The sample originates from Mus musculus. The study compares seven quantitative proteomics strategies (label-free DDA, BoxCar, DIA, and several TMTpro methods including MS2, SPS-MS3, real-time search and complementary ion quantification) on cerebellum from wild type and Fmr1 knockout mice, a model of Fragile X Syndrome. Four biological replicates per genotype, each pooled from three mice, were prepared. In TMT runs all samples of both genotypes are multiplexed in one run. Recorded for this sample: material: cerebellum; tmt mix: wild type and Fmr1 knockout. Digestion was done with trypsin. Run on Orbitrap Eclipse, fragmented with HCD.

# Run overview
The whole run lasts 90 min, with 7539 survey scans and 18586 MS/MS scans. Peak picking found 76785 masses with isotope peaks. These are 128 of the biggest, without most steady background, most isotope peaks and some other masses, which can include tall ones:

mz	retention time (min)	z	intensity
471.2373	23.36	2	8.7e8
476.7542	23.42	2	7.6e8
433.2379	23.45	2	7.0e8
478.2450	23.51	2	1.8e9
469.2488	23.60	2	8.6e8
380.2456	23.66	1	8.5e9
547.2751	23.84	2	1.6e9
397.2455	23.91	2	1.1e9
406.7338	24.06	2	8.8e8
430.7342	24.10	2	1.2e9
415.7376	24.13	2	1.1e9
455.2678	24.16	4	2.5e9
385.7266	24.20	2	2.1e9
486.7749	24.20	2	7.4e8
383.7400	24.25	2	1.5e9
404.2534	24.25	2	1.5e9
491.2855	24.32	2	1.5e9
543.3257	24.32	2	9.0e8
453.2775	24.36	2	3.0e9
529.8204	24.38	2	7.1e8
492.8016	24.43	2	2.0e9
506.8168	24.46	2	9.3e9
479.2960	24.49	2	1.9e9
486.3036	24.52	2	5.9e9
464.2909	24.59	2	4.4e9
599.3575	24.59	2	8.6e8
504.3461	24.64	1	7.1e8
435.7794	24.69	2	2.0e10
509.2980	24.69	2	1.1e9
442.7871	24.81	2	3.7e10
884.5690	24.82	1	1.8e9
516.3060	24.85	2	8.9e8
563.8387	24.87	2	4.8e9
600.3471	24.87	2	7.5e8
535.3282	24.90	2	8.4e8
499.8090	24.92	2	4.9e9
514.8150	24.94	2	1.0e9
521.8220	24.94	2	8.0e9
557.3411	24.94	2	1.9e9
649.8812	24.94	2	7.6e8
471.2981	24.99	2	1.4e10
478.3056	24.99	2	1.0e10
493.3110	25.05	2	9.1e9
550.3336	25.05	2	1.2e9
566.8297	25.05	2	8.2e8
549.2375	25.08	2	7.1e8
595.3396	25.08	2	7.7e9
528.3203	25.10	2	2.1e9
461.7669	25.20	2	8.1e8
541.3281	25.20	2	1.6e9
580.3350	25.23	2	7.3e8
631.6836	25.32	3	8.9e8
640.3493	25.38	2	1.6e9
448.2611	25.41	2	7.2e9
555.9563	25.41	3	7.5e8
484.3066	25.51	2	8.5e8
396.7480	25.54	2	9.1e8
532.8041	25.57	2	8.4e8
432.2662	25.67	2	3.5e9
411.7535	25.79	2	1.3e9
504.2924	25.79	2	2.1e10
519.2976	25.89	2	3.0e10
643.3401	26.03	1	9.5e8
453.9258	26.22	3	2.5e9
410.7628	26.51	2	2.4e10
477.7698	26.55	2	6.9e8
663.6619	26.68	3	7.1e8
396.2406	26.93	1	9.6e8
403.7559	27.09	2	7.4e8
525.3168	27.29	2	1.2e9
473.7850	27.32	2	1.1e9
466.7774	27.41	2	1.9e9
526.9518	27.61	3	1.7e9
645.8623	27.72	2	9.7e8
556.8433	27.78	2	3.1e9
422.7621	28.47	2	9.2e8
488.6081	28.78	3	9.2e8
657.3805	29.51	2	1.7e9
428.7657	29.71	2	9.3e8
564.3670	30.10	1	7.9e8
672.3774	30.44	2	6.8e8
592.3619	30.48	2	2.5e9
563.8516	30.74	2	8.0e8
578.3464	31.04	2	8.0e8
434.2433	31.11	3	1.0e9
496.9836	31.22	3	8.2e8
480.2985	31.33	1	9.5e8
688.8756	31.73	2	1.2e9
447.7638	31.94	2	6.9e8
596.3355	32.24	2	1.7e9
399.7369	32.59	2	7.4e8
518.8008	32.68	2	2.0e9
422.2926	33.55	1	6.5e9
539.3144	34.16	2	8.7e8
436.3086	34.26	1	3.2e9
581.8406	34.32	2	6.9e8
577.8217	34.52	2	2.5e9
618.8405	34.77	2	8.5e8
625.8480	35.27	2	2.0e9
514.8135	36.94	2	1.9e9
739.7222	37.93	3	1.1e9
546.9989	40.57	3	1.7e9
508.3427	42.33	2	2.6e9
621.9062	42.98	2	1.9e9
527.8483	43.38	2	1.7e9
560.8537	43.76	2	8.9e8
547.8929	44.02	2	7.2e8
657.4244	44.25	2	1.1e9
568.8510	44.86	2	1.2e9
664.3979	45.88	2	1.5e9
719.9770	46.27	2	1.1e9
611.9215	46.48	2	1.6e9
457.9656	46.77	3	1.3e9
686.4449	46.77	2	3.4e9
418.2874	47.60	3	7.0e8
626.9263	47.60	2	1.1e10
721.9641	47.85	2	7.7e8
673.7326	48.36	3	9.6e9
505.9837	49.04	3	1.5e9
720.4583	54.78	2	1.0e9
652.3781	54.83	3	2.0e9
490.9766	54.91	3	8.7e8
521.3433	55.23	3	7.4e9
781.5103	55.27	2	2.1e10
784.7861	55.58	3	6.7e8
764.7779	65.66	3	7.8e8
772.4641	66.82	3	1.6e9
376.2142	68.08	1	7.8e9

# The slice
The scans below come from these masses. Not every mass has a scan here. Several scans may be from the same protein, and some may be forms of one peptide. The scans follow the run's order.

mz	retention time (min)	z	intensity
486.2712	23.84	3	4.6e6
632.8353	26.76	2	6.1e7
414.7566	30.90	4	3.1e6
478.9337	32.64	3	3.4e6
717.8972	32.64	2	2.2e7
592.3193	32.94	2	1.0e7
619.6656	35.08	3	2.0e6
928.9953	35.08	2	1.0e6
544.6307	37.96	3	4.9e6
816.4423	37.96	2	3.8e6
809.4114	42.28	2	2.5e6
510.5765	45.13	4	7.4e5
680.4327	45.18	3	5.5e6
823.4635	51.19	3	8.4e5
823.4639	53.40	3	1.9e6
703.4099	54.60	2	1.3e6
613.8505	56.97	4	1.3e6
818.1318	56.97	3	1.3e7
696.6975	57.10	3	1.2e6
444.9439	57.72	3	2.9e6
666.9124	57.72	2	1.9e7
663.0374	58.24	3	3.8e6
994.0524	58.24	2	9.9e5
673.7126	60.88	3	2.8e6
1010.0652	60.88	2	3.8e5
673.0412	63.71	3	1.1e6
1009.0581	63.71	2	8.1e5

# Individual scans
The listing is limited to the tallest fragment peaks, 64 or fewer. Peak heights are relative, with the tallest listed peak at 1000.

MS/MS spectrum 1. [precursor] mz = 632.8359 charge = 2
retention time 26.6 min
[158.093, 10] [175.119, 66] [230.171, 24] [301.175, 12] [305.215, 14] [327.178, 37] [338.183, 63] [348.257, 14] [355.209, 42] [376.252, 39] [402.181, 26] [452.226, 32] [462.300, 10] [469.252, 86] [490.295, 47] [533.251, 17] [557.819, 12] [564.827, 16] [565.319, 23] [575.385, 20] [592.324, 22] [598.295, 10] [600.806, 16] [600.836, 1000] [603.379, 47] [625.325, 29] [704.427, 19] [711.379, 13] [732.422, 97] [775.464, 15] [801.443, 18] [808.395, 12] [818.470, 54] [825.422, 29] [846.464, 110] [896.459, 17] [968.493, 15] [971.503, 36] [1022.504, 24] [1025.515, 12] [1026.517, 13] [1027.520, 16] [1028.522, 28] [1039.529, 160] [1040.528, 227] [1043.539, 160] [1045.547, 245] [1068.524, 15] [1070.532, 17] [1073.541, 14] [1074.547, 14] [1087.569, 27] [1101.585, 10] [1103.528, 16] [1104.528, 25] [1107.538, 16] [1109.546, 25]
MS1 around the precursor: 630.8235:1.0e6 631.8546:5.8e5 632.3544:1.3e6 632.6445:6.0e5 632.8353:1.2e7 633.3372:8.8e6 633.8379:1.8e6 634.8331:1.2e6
Fragment assignments:
y1 +R 175.12
y4 +NPM(ox) 533.25
b1 +(tmtpro)-A 376.25
b2 +N 490.30
b3 +L 603.38
b4 +E 732.42
b5 +N 846.46
y1-17 158.09
y3-64 355.21
y3-17 402.18
y4-64 469.25
y5-64 598.30
y6-64 711.38
y7-64 825.42
a1 348.26
a2 462.30
a3 575.39
a4 704.43
a5 818.47
parent-64^2 600.84
tag ion 305.22
What it could be: {"(tmtpro)-ANLENPM(ox)R": "99%"}
Source protein: Pyruvate dehydrogenase protein X component, mitochondrial (Pdhx, Q8BKZ9)

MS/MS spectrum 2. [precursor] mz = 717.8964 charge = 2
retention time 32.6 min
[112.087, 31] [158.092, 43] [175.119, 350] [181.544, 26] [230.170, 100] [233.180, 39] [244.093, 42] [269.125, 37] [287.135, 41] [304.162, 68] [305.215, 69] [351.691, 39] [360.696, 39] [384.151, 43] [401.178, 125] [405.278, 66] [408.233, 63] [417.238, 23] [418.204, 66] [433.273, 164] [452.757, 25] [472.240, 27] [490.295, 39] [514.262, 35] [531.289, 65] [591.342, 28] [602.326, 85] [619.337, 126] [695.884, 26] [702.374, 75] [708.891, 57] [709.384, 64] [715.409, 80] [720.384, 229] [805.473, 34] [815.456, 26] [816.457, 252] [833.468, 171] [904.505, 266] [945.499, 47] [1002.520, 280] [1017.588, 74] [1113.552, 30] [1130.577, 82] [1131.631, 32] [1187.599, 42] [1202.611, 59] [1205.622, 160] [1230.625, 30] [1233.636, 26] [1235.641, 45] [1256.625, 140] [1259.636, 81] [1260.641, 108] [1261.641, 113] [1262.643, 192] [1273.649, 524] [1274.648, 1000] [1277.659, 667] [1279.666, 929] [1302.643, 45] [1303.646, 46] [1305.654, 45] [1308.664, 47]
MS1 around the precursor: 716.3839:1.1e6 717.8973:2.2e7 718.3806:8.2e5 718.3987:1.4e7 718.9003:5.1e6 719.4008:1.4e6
Fragment assignments:
y1 +R 175.12
y2 +E 304.16
y3 +N 418.20
y4 +L 531.29
y5 +A 602.33
y6 +L 715.41
y7 +T 816.46
y8 +E 945.50
y9 +G 1002.52
b1 +(tmtpro)-Q 433.27
b2 +G 490.30
b3 +E 619.34
b4 +T 720.38
b5 +L 833.47
b6 +A 904.51
b7 +L 1017.59
b8 +N 1131.63
y1-17 158.09
y2-17 287.14
y3-17 401.18
y4-17 514.26
b4-18 702.37
b5-18 815.46
a1 405.28
a3 591.34
a5 805.47
parent-18^2 708.89
parent-17^2 709.38
imm R-17 112.09
tag ion 305.22
What it could be: {"(tmtpro)-QGETLALNER": "99%"}
Source protein: Beta-adrenergic receptor kinase 1 (Grk2, Q99MK8) (or a close relative)

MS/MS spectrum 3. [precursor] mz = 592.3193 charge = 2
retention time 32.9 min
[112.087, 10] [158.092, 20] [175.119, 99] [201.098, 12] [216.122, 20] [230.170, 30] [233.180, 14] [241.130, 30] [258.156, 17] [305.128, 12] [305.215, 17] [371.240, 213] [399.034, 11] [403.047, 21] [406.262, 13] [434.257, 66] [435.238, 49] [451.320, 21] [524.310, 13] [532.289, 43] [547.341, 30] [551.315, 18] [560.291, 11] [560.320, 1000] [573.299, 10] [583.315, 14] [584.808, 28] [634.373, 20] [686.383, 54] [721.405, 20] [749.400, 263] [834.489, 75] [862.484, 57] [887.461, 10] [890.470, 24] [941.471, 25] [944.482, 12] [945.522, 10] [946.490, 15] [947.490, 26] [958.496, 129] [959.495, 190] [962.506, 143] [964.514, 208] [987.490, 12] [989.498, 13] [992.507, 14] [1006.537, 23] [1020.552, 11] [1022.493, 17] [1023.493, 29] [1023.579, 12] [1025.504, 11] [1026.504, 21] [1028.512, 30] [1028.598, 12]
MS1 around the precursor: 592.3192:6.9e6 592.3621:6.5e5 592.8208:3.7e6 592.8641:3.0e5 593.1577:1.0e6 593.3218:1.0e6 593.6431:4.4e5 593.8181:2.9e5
Fragment assignments:
y1 +R 175.12
y3 +IM(ox) 435.24
b1 +(tmtpro)-E 434.26
b2 +L 547.34
b3 +S 634.37
b4 +D 749.40
b5 +I 862.48
y1-17 158.09
y2-64 258.16
y2-17 305.13
y3-64 371.24
y5-64 573.30
y6-64 686.38
b6-64 945.52
a1 406.26
a4 721.41
a5 834.49
parent-64^2 560.32
parent-18^2 583.32
imm R-17 112.09
tag ion 305.22
What it could be: {"(tmtpro)-ELSDIM(ox)R": "99%"}
Source protein: Dedicator of cytokinesis protein 9 (Dock9, Q8BIK4)

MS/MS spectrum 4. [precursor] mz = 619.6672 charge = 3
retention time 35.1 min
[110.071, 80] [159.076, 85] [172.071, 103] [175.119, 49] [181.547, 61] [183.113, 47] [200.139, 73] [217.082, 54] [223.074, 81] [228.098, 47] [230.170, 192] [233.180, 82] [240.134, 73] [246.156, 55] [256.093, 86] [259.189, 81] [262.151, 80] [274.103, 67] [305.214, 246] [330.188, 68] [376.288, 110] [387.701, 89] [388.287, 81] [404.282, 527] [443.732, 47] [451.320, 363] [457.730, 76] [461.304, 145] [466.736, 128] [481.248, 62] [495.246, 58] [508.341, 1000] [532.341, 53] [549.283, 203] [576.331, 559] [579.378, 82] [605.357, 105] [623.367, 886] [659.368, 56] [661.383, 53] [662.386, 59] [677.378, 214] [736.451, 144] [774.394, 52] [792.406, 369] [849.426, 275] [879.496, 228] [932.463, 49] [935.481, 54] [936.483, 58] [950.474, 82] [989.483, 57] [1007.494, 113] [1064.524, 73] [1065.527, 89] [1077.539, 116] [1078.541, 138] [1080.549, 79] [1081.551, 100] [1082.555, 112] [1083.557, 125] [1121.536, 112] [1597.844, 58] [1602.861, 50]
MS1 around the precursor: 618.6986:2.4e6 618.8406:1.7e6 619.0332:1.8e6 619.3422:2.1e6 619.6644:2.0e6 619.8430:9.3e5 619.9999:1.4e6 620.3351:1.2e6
Fragment assignments:
y1 +K(tmtpro) 451.32
y2 +G 508.34
y3 +D 623.37
y4 +L 736.45
b1 +(tmtpro)-V 404.28
b2 +G 461.30
b3 +D 576.33
b4 +T 677.38
b5 +D 792.41
b6 +G 849.43
b7 +T 950.47
b8 +G 1007.49
b9 +N 1121.54
y3-18 605.36
b4-18 659.37
b5-18 774.39
b7-18 932.46
b8-18 989.48
a1 376.29
internal GT 159.08
internal GN 172.07
internal DT 217.08
internal GDT-18 256.09
internal GDT 274.10
tag ion 305.21
What it could be: {"(tmtpro)-VGDTDGTGNLDGK(tmtpro)": "99%"}
Source protein: G patch domain-containing protein 8 (Gpatch8, A2A6A1)

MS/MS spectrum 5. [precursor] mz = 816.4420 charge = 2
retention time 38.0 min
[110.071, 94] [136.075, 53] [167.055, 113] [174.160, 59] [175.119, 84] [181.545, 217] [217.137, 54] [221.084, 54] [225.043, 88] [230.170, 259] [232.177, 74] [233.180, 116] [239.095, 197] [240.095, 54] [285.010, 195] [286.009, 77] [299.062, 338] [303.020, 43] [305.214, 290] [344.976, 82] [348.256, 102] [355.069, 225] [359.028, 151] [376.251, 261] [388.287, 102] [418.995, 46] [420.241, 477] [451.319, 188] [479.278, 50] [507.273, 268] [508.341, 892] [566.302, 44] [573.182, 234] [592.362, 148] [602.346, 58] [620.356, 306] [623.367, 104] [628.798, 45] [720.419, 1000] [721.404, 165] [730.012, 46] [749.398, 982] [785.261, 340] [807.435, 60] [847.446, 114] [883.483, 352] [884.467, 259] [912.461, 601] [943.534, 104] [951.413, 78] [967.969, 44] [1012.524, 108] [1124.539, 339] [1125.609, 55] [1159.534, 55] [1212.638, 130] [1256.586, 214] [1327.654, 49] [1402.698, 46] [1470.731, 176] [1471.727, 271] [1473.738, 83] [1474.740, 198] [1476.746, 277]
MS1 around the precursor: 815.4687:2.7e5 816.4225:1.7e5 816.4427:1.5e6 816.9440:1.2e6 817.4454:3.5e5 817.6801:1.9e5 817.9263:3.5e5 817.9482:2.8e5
Fragment assignments:
y1 +K(tmtpro) 451.32
y2 +G 508.34
y3 +D 623.37
y4 +P 720.42
y5 +Y 883.48
y6 +E 1012.52
y7 +L 1125.61
y8 +S 1212.64
b1 +(tmtpro)-D 420.24
b2 +S 507.27
b3 +L 620.36
b4 +E 749.40
b5 +Y 912.46
b7 +PD 1124.54
b3-18 602.35
a2 479.28
a3 592.36
a4 721.40
a5 884.47
parent-18^2 807.44
imm Y 136.08
tag ion 305.21
What it could be: {"(tmtpro)-DSLEYPDGK(tmtpro)": "99%"}
Source protein: Synapse differentiation-inducing gene protein 1 (Syndig1, A2ANU3)

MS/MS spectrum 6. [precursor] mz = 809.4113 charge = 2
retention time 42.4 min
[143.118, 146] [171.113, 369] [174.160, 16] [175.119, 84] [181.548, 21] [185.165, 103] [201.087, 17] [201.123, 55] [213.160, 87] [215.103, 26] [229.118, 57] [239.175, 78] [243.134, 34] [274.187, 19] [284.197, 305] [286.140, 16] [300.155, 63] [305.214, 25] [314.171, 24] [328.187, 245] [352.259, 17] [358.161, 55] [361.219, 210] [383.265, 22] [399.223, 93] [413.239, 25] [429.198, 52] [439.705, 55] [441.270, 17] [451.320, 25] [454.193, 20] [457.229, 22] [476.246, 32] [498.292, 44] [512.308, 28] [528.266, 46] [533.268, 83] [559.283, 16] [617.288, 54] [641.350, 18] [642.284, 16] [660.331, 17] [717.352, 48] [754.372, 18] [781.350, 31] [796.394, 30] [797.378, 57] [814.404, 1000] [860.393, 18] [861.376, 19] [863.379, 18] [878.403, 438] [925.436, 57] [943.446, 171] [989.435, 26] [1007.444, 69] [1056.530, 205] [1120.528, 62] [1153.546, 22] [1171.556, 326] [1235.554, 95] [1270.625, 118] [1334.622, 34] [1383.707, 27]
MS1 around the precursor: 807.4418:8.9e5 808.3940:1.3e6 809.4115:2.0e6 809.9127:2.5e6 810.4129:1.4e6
Fragment assignments: nothing assigned
What it could be: not identified

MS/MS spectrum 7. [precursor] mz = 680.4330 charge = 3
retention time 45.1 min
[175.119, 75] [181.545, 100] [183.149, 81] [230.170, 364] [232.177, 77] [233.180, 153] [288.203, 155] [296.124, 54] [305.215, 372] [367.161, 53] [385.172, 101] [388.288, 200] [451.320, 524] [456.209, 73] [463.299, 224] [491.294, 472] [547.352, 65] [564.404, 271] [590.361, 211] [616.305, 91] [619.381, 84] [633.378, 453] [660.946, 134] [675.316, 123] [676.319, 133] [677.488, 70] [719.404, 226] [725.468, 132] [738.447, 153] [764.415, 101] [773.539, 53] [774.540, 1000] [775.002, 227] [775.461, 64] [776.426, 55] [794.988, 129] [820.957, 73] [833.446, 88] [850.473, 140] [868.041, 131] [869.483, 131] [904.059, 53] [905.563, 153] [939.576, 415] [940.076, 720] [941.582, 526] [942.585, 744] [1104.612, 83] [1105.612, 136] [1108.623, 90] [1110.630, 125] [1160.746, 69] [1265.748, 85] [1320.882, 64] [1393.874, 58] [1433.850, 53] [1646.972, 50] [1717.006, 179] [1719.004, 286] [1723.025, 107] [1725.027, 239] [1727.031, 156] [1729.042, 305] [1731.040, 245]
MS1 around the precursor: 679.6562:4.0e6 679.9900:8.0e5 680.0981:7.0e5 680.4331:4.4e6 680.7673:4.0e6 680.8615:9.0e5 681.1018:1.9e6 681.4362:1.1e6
Fragment assignments:
y1 +K(tmtpro) 451.32
y2 +L 564.40
y3 +L 677.49
y4 +P 774.54
y7 +GGK(tmtpro) 1320.88
y7^2 660.95
y8^2 +E 725.47
y9^2 +V 775.00
b1 +(tmtpro)-W 491.29
b2 +V 590.36
b3 +E 719.40
b4 +G 776.43
b5 +G 833.45
b6 +K(tmtpro) 1265.75
b6^2 633.38
b8^2 +PL 738.45
b9^2 +L 794.99
a1 463.30
internal GGK(tmtpro) 547.35
tag ion 305.22
What it could be: {"(tmtpro)-WVEGGK(tmtpro)PLLK(tmtpro)": "99%"}
Source protein: Dedicator of cytokinesis protein 9 (Dock9, Q8BIK4)

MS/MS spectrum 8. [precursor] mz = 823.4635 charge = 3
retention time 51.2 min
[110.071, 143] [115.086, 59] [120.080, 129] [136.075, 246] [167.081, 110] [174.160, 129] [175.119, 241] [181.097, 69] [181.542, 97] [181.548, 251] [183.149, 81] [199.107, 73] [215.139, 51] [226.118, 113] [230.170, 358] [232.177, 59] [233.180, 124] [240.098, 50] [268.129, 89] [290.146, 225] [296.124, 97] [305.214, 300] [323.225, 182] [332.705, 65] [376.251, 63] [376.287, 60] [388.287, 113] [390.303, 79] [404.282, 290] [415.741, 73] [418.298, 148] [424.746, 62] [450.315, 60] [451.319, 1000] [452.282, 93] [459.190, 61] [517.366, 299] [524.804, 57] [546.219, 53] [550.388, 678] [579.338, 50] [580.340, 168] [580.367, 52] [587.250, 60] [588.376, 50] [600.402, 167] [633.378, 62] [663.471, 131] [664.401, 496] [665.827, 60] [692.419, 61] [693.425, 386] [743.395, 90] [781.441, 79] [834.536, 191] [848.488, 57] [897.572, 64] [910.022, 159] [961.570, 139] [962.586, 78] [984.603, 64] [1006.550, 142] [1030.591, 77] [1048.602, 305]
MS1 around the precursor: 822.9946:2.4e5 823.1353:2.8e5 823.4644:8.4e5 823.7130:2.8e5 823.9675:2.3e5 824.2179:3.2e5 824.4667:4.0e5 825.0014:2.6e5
Fragment assignments:
y1 +K(tmtpro) 451.32
y2 +V 550.39
y3 +I 663.47
y5 +GN 834.54
y6 +Q 962.59
b1 +(tmtpro)-V 404.28
b2 +L 517.37
b3 +M(ox) 664.40
b5 +PS 848.49
b6 +L 961.57
b7 +S 1048.60
b3-64 600.40
b6-64 897.57
b7-64 984.60
b7-18 1030.59
a1 376.29
internal PTME 459.19
internal PTMEQ 587.25
tag ion 305.21
What it could be: {"(tmtpro)-VLM(ox)PSLSPTMEQGNIVK(tmtpro)": "99%"}
Source protein: Pyruvate dehydrogenase protein X component, mitochondrial (Pdhx, Q8BKZ9)

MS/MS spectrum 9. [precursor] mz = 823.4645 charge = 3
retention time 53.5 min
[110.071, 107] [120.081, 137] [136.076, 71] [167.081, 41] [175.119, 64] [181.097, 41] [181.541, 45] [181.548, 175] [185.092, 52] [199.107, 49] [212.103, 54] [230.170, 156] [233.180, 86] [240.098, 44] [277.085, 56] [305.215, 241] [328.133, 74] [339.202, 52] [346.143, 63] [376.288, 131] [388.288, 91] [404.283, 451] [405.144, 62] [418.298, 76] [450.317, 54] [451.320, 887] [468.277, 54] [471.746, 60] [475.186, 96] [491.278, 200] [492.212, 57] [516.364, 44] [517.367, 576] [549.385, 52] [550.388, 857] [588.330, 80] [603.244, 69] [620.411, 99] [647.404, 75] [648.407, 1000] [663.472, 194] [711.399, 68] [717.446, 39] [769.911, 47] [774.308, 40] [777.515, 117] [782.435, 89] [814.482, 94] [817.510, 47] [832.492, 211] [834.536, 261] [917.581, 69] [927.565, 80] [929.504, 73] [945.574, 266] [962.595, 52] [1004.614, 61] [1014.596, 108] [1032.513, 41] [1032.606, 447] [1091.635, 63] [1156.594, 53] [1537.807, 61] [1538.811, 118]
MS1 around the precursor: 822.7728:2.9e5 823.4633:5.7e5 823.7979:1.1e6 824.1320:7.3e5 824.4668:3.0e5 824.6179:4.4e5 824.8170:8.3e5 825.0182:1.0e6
The same precursor as scan 8, but 2 min later. A modification may sit on another residue here, which would move the fragments between the two sites. Recurring here: that scan's b1, b2, y1, y2, y3, y5 and y6.
Fragment assignments:
y1 +K(tmtpro) 451.32
y2 +V 550.39
y3 +I 663.47
y4 +N 777.52
y5 +G 834.54
y6 +Q 962.60
y7 +E 1091.64
b1 +(tmtpro)-V 404.28
b2 +L 517.37
b3 +M 648.41
b5 +PS 832.49
b6 +L 945.57
b7 +S 1032.61
y5-17 817.51
b5-18 814.48
b6-18 927.57
b7-18 1014.60
a1 376.29
a3 620.41
a6 917.58
a7 1004.61
internal PS-18 167.08
internal PT-18 181.10
internal PS 185.09
internal PT 199.11
internal M(ox)E 277.09
internal PTM(ox)-18 328.13
internal PTM(ox) 346.14
internal M(ox)EQ 405.14
internal PTM(ox)E 475.19
internal PTM(ox)EQ 603.24
tag ion 305.22
What it could be: {"(tmtpro)-VLMPSLSPTM(ox)EQGNIVK(tmtpro)": "99%"}
Source protein: Pyruvate dehydrogenase protein X component, mitochondrial (Pdhx, Q8BKZ9)

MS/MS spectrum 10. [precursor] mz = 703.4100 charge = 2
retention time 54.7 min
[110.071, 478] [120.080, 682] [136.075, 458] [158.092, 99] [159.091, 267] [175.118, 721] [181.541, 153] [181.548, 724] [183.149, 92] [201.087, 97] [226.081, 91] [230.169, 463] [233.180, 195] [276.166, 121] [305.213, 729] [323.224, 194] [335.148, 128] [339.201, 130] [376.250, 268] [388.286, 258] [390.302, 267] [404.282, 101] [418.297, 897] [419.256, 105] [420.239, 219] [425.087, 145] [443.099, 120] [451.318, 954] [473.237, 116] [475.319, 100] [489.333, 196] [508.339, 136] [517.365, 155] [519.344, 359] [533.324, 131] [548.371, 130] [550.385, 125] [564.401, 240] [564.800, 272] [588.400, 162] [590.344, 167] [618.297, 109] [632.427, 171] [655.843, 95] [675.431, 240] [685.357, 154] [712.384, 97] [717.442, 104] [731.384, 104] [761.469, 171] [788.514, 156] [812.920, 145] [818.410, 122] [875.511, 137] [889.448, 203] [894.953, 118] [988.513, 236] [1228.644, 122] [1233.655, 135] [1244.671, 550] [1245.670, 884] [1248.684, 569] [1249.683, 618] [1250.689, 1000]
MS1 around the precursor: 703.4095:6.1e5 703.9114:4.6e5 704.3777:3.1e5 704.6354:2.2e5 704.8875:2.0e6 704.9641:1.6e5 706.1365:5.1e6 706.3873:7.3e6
Fragment assignments:
y1 +R 175.12
y5 618.30
y6 +L 731.38
y7 +S 818.41
y8 +A 889.45
y9 +V 988.51
b1 +(tmtpro)-L 418.30
b2 +V 517.37
b3 +A 588.40
b4 +S 675.43
b5 +L 788.51
y1-17 158.09
a1 390.30
imm W 159.09
tag ion 305.21
What it could be: {"(tmtpro)-LVASLWGAER": "99%"}
Source protein: Wings apart-like protein homolog (Wapl, Q65Z40)

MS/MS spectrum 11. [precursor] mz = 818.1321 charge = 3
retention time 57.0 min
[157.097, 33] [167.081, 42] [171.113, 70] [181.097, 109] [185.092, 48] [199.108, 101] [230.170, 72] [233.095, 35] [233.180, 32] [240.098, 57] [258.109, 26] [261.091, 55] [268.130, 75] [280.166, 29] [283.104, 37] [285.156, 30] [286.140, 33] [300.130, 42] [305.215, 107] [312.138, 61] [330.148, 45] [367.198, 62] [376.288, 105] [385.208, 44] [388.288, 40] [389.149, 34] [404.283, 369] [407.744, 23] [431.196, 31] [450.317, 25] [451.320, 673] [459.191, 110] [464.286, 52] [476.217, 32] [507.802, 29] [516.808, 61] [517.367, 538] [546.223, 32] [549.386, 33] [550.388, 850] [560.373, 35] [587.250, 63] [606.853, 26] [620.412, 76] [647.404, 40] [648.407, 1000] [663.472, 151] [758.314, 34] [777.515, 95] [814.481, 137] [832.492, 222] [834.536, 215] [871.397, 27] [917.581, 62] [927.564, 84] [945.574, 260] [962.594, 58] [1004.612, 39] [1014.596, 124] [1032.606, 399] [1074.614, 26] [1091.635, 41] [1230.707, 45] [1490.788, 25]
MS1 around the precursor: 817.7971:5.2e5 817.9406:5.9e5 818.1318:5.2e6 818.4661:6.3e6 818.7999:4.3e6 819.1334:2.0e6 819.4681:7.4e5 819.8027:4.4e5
Compared with scan 8, this peptide measures about 15.99 Da lighter. Shared peaks include that scan's b1, b2, y1, y2, y3, y5 and y6. Moved by the same mass: that scan's b3 to 648.41, b5 to 832.49, b6 to 945.57, b7 to 1032.61.
Fragment assignments:
y1 +K(tmtpro) 451.32
y2 +V 550.39
y3 +I 663.47
y4 +N 777.52
y5 +G 834.54
y6 +Q 962.59
y7 +E 1091.64
b1 +(tmtpro)-V 404.28
b2 +L 517.37
b3 +M 648.41
b5 +PS 832.49
b6 +L 945.57
b7 +S 1032.61
b9 +PT 1230.71
b11 +ME 1490.79
y7-17 1074.61
b5-18 814.48
b6-18 927.56
b7-18 1014.60
a1 376.29
a3 620.41
a6 917.58
a7 1004.61
internal PS-28 157.10
internal PS-18 167.08
internal PT-28 171.11
internal PT-18 181.10
internal PS 185.09
internal PT 199.11
internal TM 233.10
internal EQ-18 240.10
internal EQ 258.11
internal ME 261.09
internal SPT-18 268.13
internal GNI 285.16
internal SPT 286.14
internal QGN 300.13
internal PTM-18 312.14
internal PTM 330.15
internal PSLS 385.21
internal MEQ 389.15
internal PTME 459.19
internal PTMEQ 587.25
tag ion 305.22
What it could be: {"(tmtpro)-VLMPSLSPTMEQGNIVK(tmtpro)": "99%"}
Source protein: Pyruvate dehydrogenase protein X component, mitochondrial (Pdhx, Q8BKZ9)

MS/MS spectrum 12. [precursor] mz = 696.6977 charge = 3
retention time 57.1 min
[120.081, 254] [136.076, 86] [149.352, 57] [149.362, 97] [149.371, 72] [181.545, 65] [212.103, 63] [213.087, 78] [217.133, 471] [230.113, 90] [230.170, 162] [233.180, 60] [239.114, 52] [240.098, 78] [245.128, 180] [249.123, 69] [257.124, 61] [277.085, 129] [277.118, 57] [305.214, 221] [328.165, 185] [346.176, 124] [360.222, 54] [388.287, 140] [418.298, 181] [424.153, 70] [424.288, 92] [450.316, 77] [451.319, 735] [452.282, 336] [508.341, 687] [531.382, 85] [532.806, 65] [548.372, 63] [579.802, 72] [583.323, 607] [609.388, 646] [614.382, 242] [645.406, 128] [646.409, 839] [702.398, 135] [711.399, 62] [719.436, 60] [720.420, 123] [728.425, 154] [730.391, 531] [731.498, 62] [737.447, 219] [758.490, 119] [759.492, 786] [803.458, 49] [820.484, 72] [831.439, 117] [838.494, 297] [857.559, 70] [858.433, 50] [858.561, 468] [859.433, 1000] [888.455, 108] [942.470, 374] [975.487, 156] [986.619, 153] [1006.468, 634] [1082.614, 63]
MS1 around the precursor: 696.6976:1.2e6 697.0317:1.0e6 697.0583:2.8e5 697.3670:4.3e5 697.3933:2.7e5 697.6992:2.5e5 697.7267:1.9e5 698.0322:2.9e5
Fragment assignments:
y1 +K(tmtpro) 451.32
y2 +G 508.34
y3 +T 609.39
y4 +Q 737.45
y5 +T 838.49
y7 +PF 1082.61
b1 +(tmtpro)-F 452.28
b2 +M 583.32
b3 +F 730.39
b4 +E 859.43
b5 +M(ox) 1006.47
y4-18 719.44
y4-17 720.42
y4-18^2 360.22
y5-18 820.48
y7-18^2 532.81
b5-64 942.47
a1 424.29
a3 702.40
a4 831.44
internal TQ-18 212.10
internal PF-28 217.13
internal TQ 230.11
internal PF 245.13
internal FT 249.12
internal EM(ox) 277.09
internal FE 277.12
internal PFT-18 328.17
internal PFT 346.18
internal FEM(ox) 424.15
imm F 120.08
tag ion 305.21
What it could be: {"(tmtpro)-FMFEM(ox)PFTQTGK(tmtpro)": "99%"}
Source protein: Dedicator of cytokinesis protein 9 (Dock9, Q8BIK4)

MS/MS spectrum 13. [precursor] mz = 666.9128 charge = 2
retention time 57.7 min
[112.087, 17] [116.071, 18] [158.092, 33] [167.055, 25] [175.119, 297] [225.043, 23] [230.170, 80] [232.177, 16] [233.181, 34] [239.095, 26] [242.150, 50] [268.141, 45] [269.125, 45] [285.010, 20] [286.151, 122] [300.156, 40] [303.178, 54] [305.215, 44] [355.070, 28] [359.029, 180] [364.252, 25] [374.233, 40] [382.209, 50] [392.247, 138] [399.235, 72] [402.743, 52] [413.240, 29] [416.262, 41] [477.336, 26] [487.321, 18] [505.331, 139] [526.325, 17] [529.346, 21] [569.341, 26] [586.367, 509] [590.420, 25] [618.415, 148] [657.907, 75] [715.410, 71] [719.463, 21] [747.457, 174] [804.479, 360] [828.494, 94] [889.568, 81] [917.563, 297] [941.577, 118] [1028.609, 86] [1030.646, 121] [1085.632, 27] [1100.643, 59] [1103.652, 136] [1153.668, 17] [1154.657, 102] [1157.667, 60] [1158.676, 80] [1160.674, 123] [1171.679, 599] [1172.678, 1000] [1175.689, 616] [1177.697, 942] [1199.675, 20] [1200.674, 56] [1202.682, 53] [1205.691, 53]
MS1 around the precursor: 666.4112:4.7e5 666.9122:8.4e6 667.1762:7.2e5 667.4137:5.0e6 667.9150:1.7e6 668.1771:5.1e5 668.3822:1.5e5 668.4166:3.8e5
Fragment assignments:
y1 +R 175.12
y2 +Q 303.18
y3 +L 416.26
y4 +L 529.35
y5 +G 586.37
y6 +E 715.41
y7 +L 828.49
y8 +L 941.58
b1 +(tmtpro)-S 392.25
b2 +L 505.33
b3 +L 618.42
b4 +E 747.46
b5 +G 804.48
b6 +L 917.56
b7 +L 1030.65
y1-17 158.09
y2-17 286.15
y3-17 399.24
y5-17 569.34
b2-18 487.32
a1 364.25
a2 477.34
a3 590.42
a4 719.46
a6 889.57
parent-18^2 657.91
internal LEG 300.16
internal LLEG 413.24
imm R-17 112.09
tag ion 305.22
What it could be: {"(tmtpro)-SLLEGLLQR": "99%"}
Source protein: Beta-adrenergic receptor kinase 1 (Grk2, Q99MK8) (or a close relative)

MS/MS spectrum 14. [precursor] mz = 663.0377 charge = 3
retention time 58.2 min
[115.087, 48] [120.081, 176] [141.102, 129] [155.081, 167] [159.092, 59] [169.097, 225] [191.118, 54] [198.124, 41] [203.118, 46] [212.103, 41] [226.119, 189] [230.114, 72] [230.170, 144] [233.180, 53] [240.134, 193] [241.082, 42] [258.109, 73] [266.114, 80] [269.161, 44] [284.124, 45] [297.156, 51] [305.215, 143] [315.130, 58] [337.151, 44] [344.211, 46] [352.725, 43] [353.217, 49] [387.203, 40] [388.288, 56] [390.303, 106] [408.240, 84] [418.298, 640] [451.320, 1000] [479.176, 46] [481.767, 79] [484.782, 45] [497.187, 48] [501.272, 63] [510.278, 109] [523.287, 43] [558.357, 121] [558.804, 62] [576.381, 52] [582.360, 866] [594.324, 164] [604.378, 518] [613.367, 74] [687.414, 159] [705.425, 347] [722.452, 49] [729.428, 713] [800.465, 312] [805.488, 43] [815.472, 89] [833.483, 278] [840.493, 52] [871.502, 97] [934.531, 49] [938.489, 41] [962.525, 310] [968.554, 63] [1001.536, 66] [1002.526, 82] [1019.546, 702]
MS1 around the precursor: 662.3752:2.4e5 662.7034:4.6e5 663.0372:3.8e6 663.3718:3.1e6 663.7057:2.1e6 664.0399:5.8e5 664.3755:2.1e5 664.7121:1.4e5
Fragment assignments:
y1 +K(tmtpro) 451.32
y2 +M 582.36
y3 +F 729.43
y4 +A 800.47
y5 +A 871.50
y6 +P 968.55
y6^2 484.78
b1 +(tmtpro)-L 418.30
b2 +W 604.38
b3 +T 705.43
b4 +Q 833.48
b5 +E 962.53
b6 +G 1019.55
b3-18 687.41
b4-18 815.47
b6-18 1001.54
b6-17 1002.53
a1 390.30
a2 576.38
a4 805.49
a5 934.53
internal PA-28 141.10
internal GP 155.08
internal PA 169.10
internal TQ-18 212.10
internal GPA 226.12
internal TQ 230.11
internal PAA 240.13
internal QE 258.11
internal EGP-18 266.11
internal EGP 284.12
internal GPAA 297.16
internal QEG 315.13
internal PAAF 387.20
imm F 120.08
imm W 159.09
tag ion 305.22
What it could be: {"(tmtpro)-LWTQEGPAAFMK(tmtpro)": "99%"}
Source protein: Mitochondrial glutamate carrier 2 (Slc25a18, Q9DB41)

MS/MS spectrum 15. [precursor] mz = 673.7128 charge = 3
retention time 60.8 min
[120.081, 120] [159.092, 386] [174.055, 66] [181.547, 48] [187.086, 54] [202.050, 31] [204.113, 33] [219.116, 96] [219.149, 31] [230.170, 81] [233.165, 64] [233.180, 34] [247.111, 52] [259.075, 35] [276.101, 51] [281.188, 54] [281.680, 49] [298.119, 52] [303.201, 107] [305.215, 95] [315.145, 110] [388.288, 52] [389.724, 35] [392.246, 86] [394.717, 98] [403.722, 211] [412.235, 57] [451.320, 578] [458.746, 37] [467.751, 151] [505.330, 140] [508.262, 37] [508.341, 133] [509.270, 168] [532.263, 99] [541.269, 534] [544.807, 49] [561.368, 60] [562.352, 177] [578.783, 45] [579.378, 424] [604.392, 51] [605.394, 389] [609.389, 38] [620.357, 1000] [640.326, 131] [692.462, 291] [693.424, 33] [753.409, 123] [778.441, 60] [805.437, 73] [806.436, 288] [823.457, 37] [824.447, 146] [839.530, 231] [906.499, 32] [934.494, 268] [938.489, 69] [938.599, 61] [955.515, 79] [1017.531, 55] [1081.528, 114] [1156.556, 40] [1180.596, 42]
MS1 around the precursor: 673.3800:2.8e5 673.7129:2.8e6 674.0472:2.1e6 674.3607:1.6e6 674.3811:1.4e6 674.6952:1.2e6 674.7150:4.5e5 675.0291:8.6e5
Fragment assignments:
y1 +K(tmtpro) 451.32
y2 +Q 579.38
y3 +L 692.46
y4 +F 839.53
y5 +V 938.60
b1 +(tmtpro)-S 392.25
b2 +L 505.33
b3 +D 620.36
b4 +W 806.44
b5 +Q 934.49
b6 +M(ox) 1081.53
b7 +V 1180.60
y2-18 561.37
y2-17 562.35
y2-17^2 281.68
y10-18^2 805.44
b6-64 1017.53
a4 778.44
a5 906.50
internal M(ox)V-28 219.12
internal M(ox)V 247.11
internal QM(ox) 276.10
internal WQ 315.15
imm F 120.08
imm W 159.09
tag ion 305.22
What it could be: {"(tmtpro)-SLDWQM(ox)VFLQK(tmtpro)": "99%"}
Source protein: Beta-adrenergic receptor kinase 1 (Grk2, Q99MK8)

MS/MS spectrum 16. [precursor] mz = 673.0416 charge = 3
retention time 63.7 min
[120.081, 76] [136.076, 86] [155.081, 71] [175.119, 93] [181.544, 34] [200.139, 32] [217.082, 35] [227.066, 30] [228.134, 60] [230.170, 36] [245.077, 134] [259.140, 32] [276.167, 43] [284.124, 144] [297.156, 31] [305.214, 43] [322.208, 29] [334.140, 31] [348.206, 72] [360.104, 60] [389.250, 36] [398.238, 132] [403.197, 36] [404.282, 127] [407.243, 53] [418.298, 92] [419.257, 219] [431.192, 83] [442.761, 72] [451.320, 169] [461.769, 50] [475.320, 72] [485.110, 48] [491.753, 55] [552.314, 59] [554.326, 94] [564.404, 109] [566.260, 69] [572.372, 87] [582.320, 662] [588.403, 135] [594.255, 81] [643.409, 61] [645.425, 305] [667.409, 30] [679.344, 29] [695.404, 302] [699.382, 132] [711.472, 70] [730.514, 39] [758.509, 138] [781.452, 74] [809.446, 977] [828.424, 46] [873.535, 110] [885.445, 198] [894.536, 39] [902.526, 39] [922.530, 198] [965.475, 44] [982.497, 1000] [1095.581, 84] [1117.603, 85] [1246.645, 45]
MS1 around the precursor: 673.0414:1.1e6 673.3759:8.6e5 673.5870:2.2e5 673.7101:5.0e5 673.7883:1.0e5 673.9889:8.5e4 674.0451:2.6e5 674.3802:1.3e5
Fragment assignments:
y1 +R 175.12
y2 +T 276.17
y3 +I 389.25
y4 +Y 552.31
y5 +F 699.38
y6 +E 828.42
y7 +G 885.45
y8 +P 982.50
y8^2 491.75
y9 +L 1095.58
b1 +(tmtpro)-N 419.26
b2 +Y 582.32
b3 +L 695.40
b4 +N 809.45
b5 +I 922.53
y2-17 259.14
y8-17 965.48
a2 554.33
a3 667.41
a4 781.45
a5 894.54
internal PG 155.08
internal LN-28 200.14
internal LN 228.13
internal PGE 284.12
internal GEF 334.14
internal PGEF 431.19
internal PGEFY 594.26
imm F 120.08
imm Y 136.08
tag ion 305.21
What it could be: {"(tmtpro)-NYLNILPGEFYITR": "99%"}
Source protein: FERRY endosomal RAB5 effector complex subunit 3 (Ferry3, Q91YN0)

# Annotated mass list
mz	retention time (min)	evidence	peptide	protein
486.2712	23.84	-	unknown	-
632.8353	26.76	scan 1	(tmtpro)-ANLENPM(ox)R	Pdhx
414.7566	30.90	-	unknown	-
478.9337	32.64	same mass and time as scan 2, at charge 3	(tmtpro)-QGETLALNER	Grk2 (or a close relative)
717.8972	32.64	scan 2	(tmtpro)-QGETLALNER	Grk2 (or a close relative)
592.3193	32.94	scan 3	(tmtpro)-ELSDIM(ox)R	Dock9
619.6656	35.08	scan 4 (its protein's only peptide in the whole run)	(tmtpro)-VGDTDGTGNLDGK(tmtpro)	Gpatch8 (rests on one peptide)
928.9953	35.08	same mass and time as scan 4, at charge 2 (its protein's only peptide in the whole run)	(tmtpro)-VGDTDGTGNLDGK(tmtpro)	Gpatch8 (rests on one peptide)
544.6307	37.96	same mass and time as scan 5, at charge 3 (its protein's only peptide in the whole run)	(tmtpro)-DSLEYPDGK(tmtpro)	Syndig1 (rests on one peptide)
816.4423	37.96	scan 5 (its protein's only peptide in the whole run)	(tmtpro)-DSLEYPDGK(tmtpro)	Syndig1 (rests on one peptide)
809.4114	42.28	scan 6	unknown	-
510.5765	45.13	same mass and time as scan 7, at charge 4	(tmtpro)-WVEGGK(tmtpro)PLLK(tmtpro)	Dock9
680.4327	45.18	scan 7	(tmtpro)-WVEGGK(tmtpro)PLLK(tmtpro)	Dock9
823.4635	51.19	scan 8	(tmtpro)-VLM(ox)PSLSPTMEQGNIVK(tmtpro)	Pdhx
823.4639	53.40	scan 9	(tmtpro)-VLMPSLSPTM(ox)EQGNIVK(tmtpro)	Pdhx
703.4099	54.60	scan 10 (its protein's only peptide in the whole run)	(tmtpro)-LVASLWGAER	Wapl (rests on one peptide)
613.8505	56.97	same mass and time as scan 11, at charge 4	(tmtpro)-VLMPSLSPTMEQGNIVK(tmtpro)	Pdhx
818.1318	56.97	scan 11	(tmtpro)-VLMPSLSPTMEQGNIVK(tmtpro)	Pdhx
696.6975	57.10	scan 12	(tmtpro)-FMFEM(ox)PFTQTGK(tmtpro)	Dock9
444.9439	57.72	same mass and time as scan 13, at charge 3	(tmtpro)-SLLEGLLQR	Grk2 (or a close relative)
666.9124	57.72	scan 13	(tmtpro)-SLLEGLLQR	Grk2 (or a close relative)
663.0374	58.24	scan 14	(tmtpro)-LWTQEGPAAFMK(tmtpro)	Slc25a18
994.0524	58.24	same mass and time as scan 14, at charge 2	(tmtpro)-LWTQEGPAAFMK(tmtpro)	Slc25a18
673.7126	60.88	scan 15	(tmtpro)-SLDWQM(ox)VFLQK(tmtpro)	Grk2
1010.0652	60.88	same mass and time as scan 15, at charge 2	(tmtpro)-SLDWQM(ox)VFLQK(tmtpro)	Grk2
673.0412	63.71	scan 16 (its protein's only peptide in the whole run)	(tmtpro)-NYLNILPGEFYITR	Ferry3 (rests on one peptide)
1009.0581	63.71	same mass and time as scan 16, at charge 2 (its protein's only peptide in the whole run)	(tmtpro)-NYLNILPGEFYITR	Ferry3 (rests on one peptide)

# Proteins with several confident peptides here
- Scans 1, 8, 9 and 11: 2 peptides of Pyruvate dehydrogenase protein X component, mitochondrial (Pdhx, Q8BKZ9). These scans cover residues 59-75 and 492-499 of its 501 residues.
- Scans 2, 13 and 15: 3 peptides of Beta-adrenergic receptor kinase 1 (Grk2, Q99MK8). These scans cover residues 231-240, 423-431 and 455-465 of its 689 residues. 2 of the peptides could also come from a close relative.
- Scans 3, 7 and 12: 3 peptides of Dedicator of cytokinesis protein 9 (Dock9, Q8BIK4). These scans cover residues 812-821, 1882-1893 and 2045-2051 of its 2055 residues.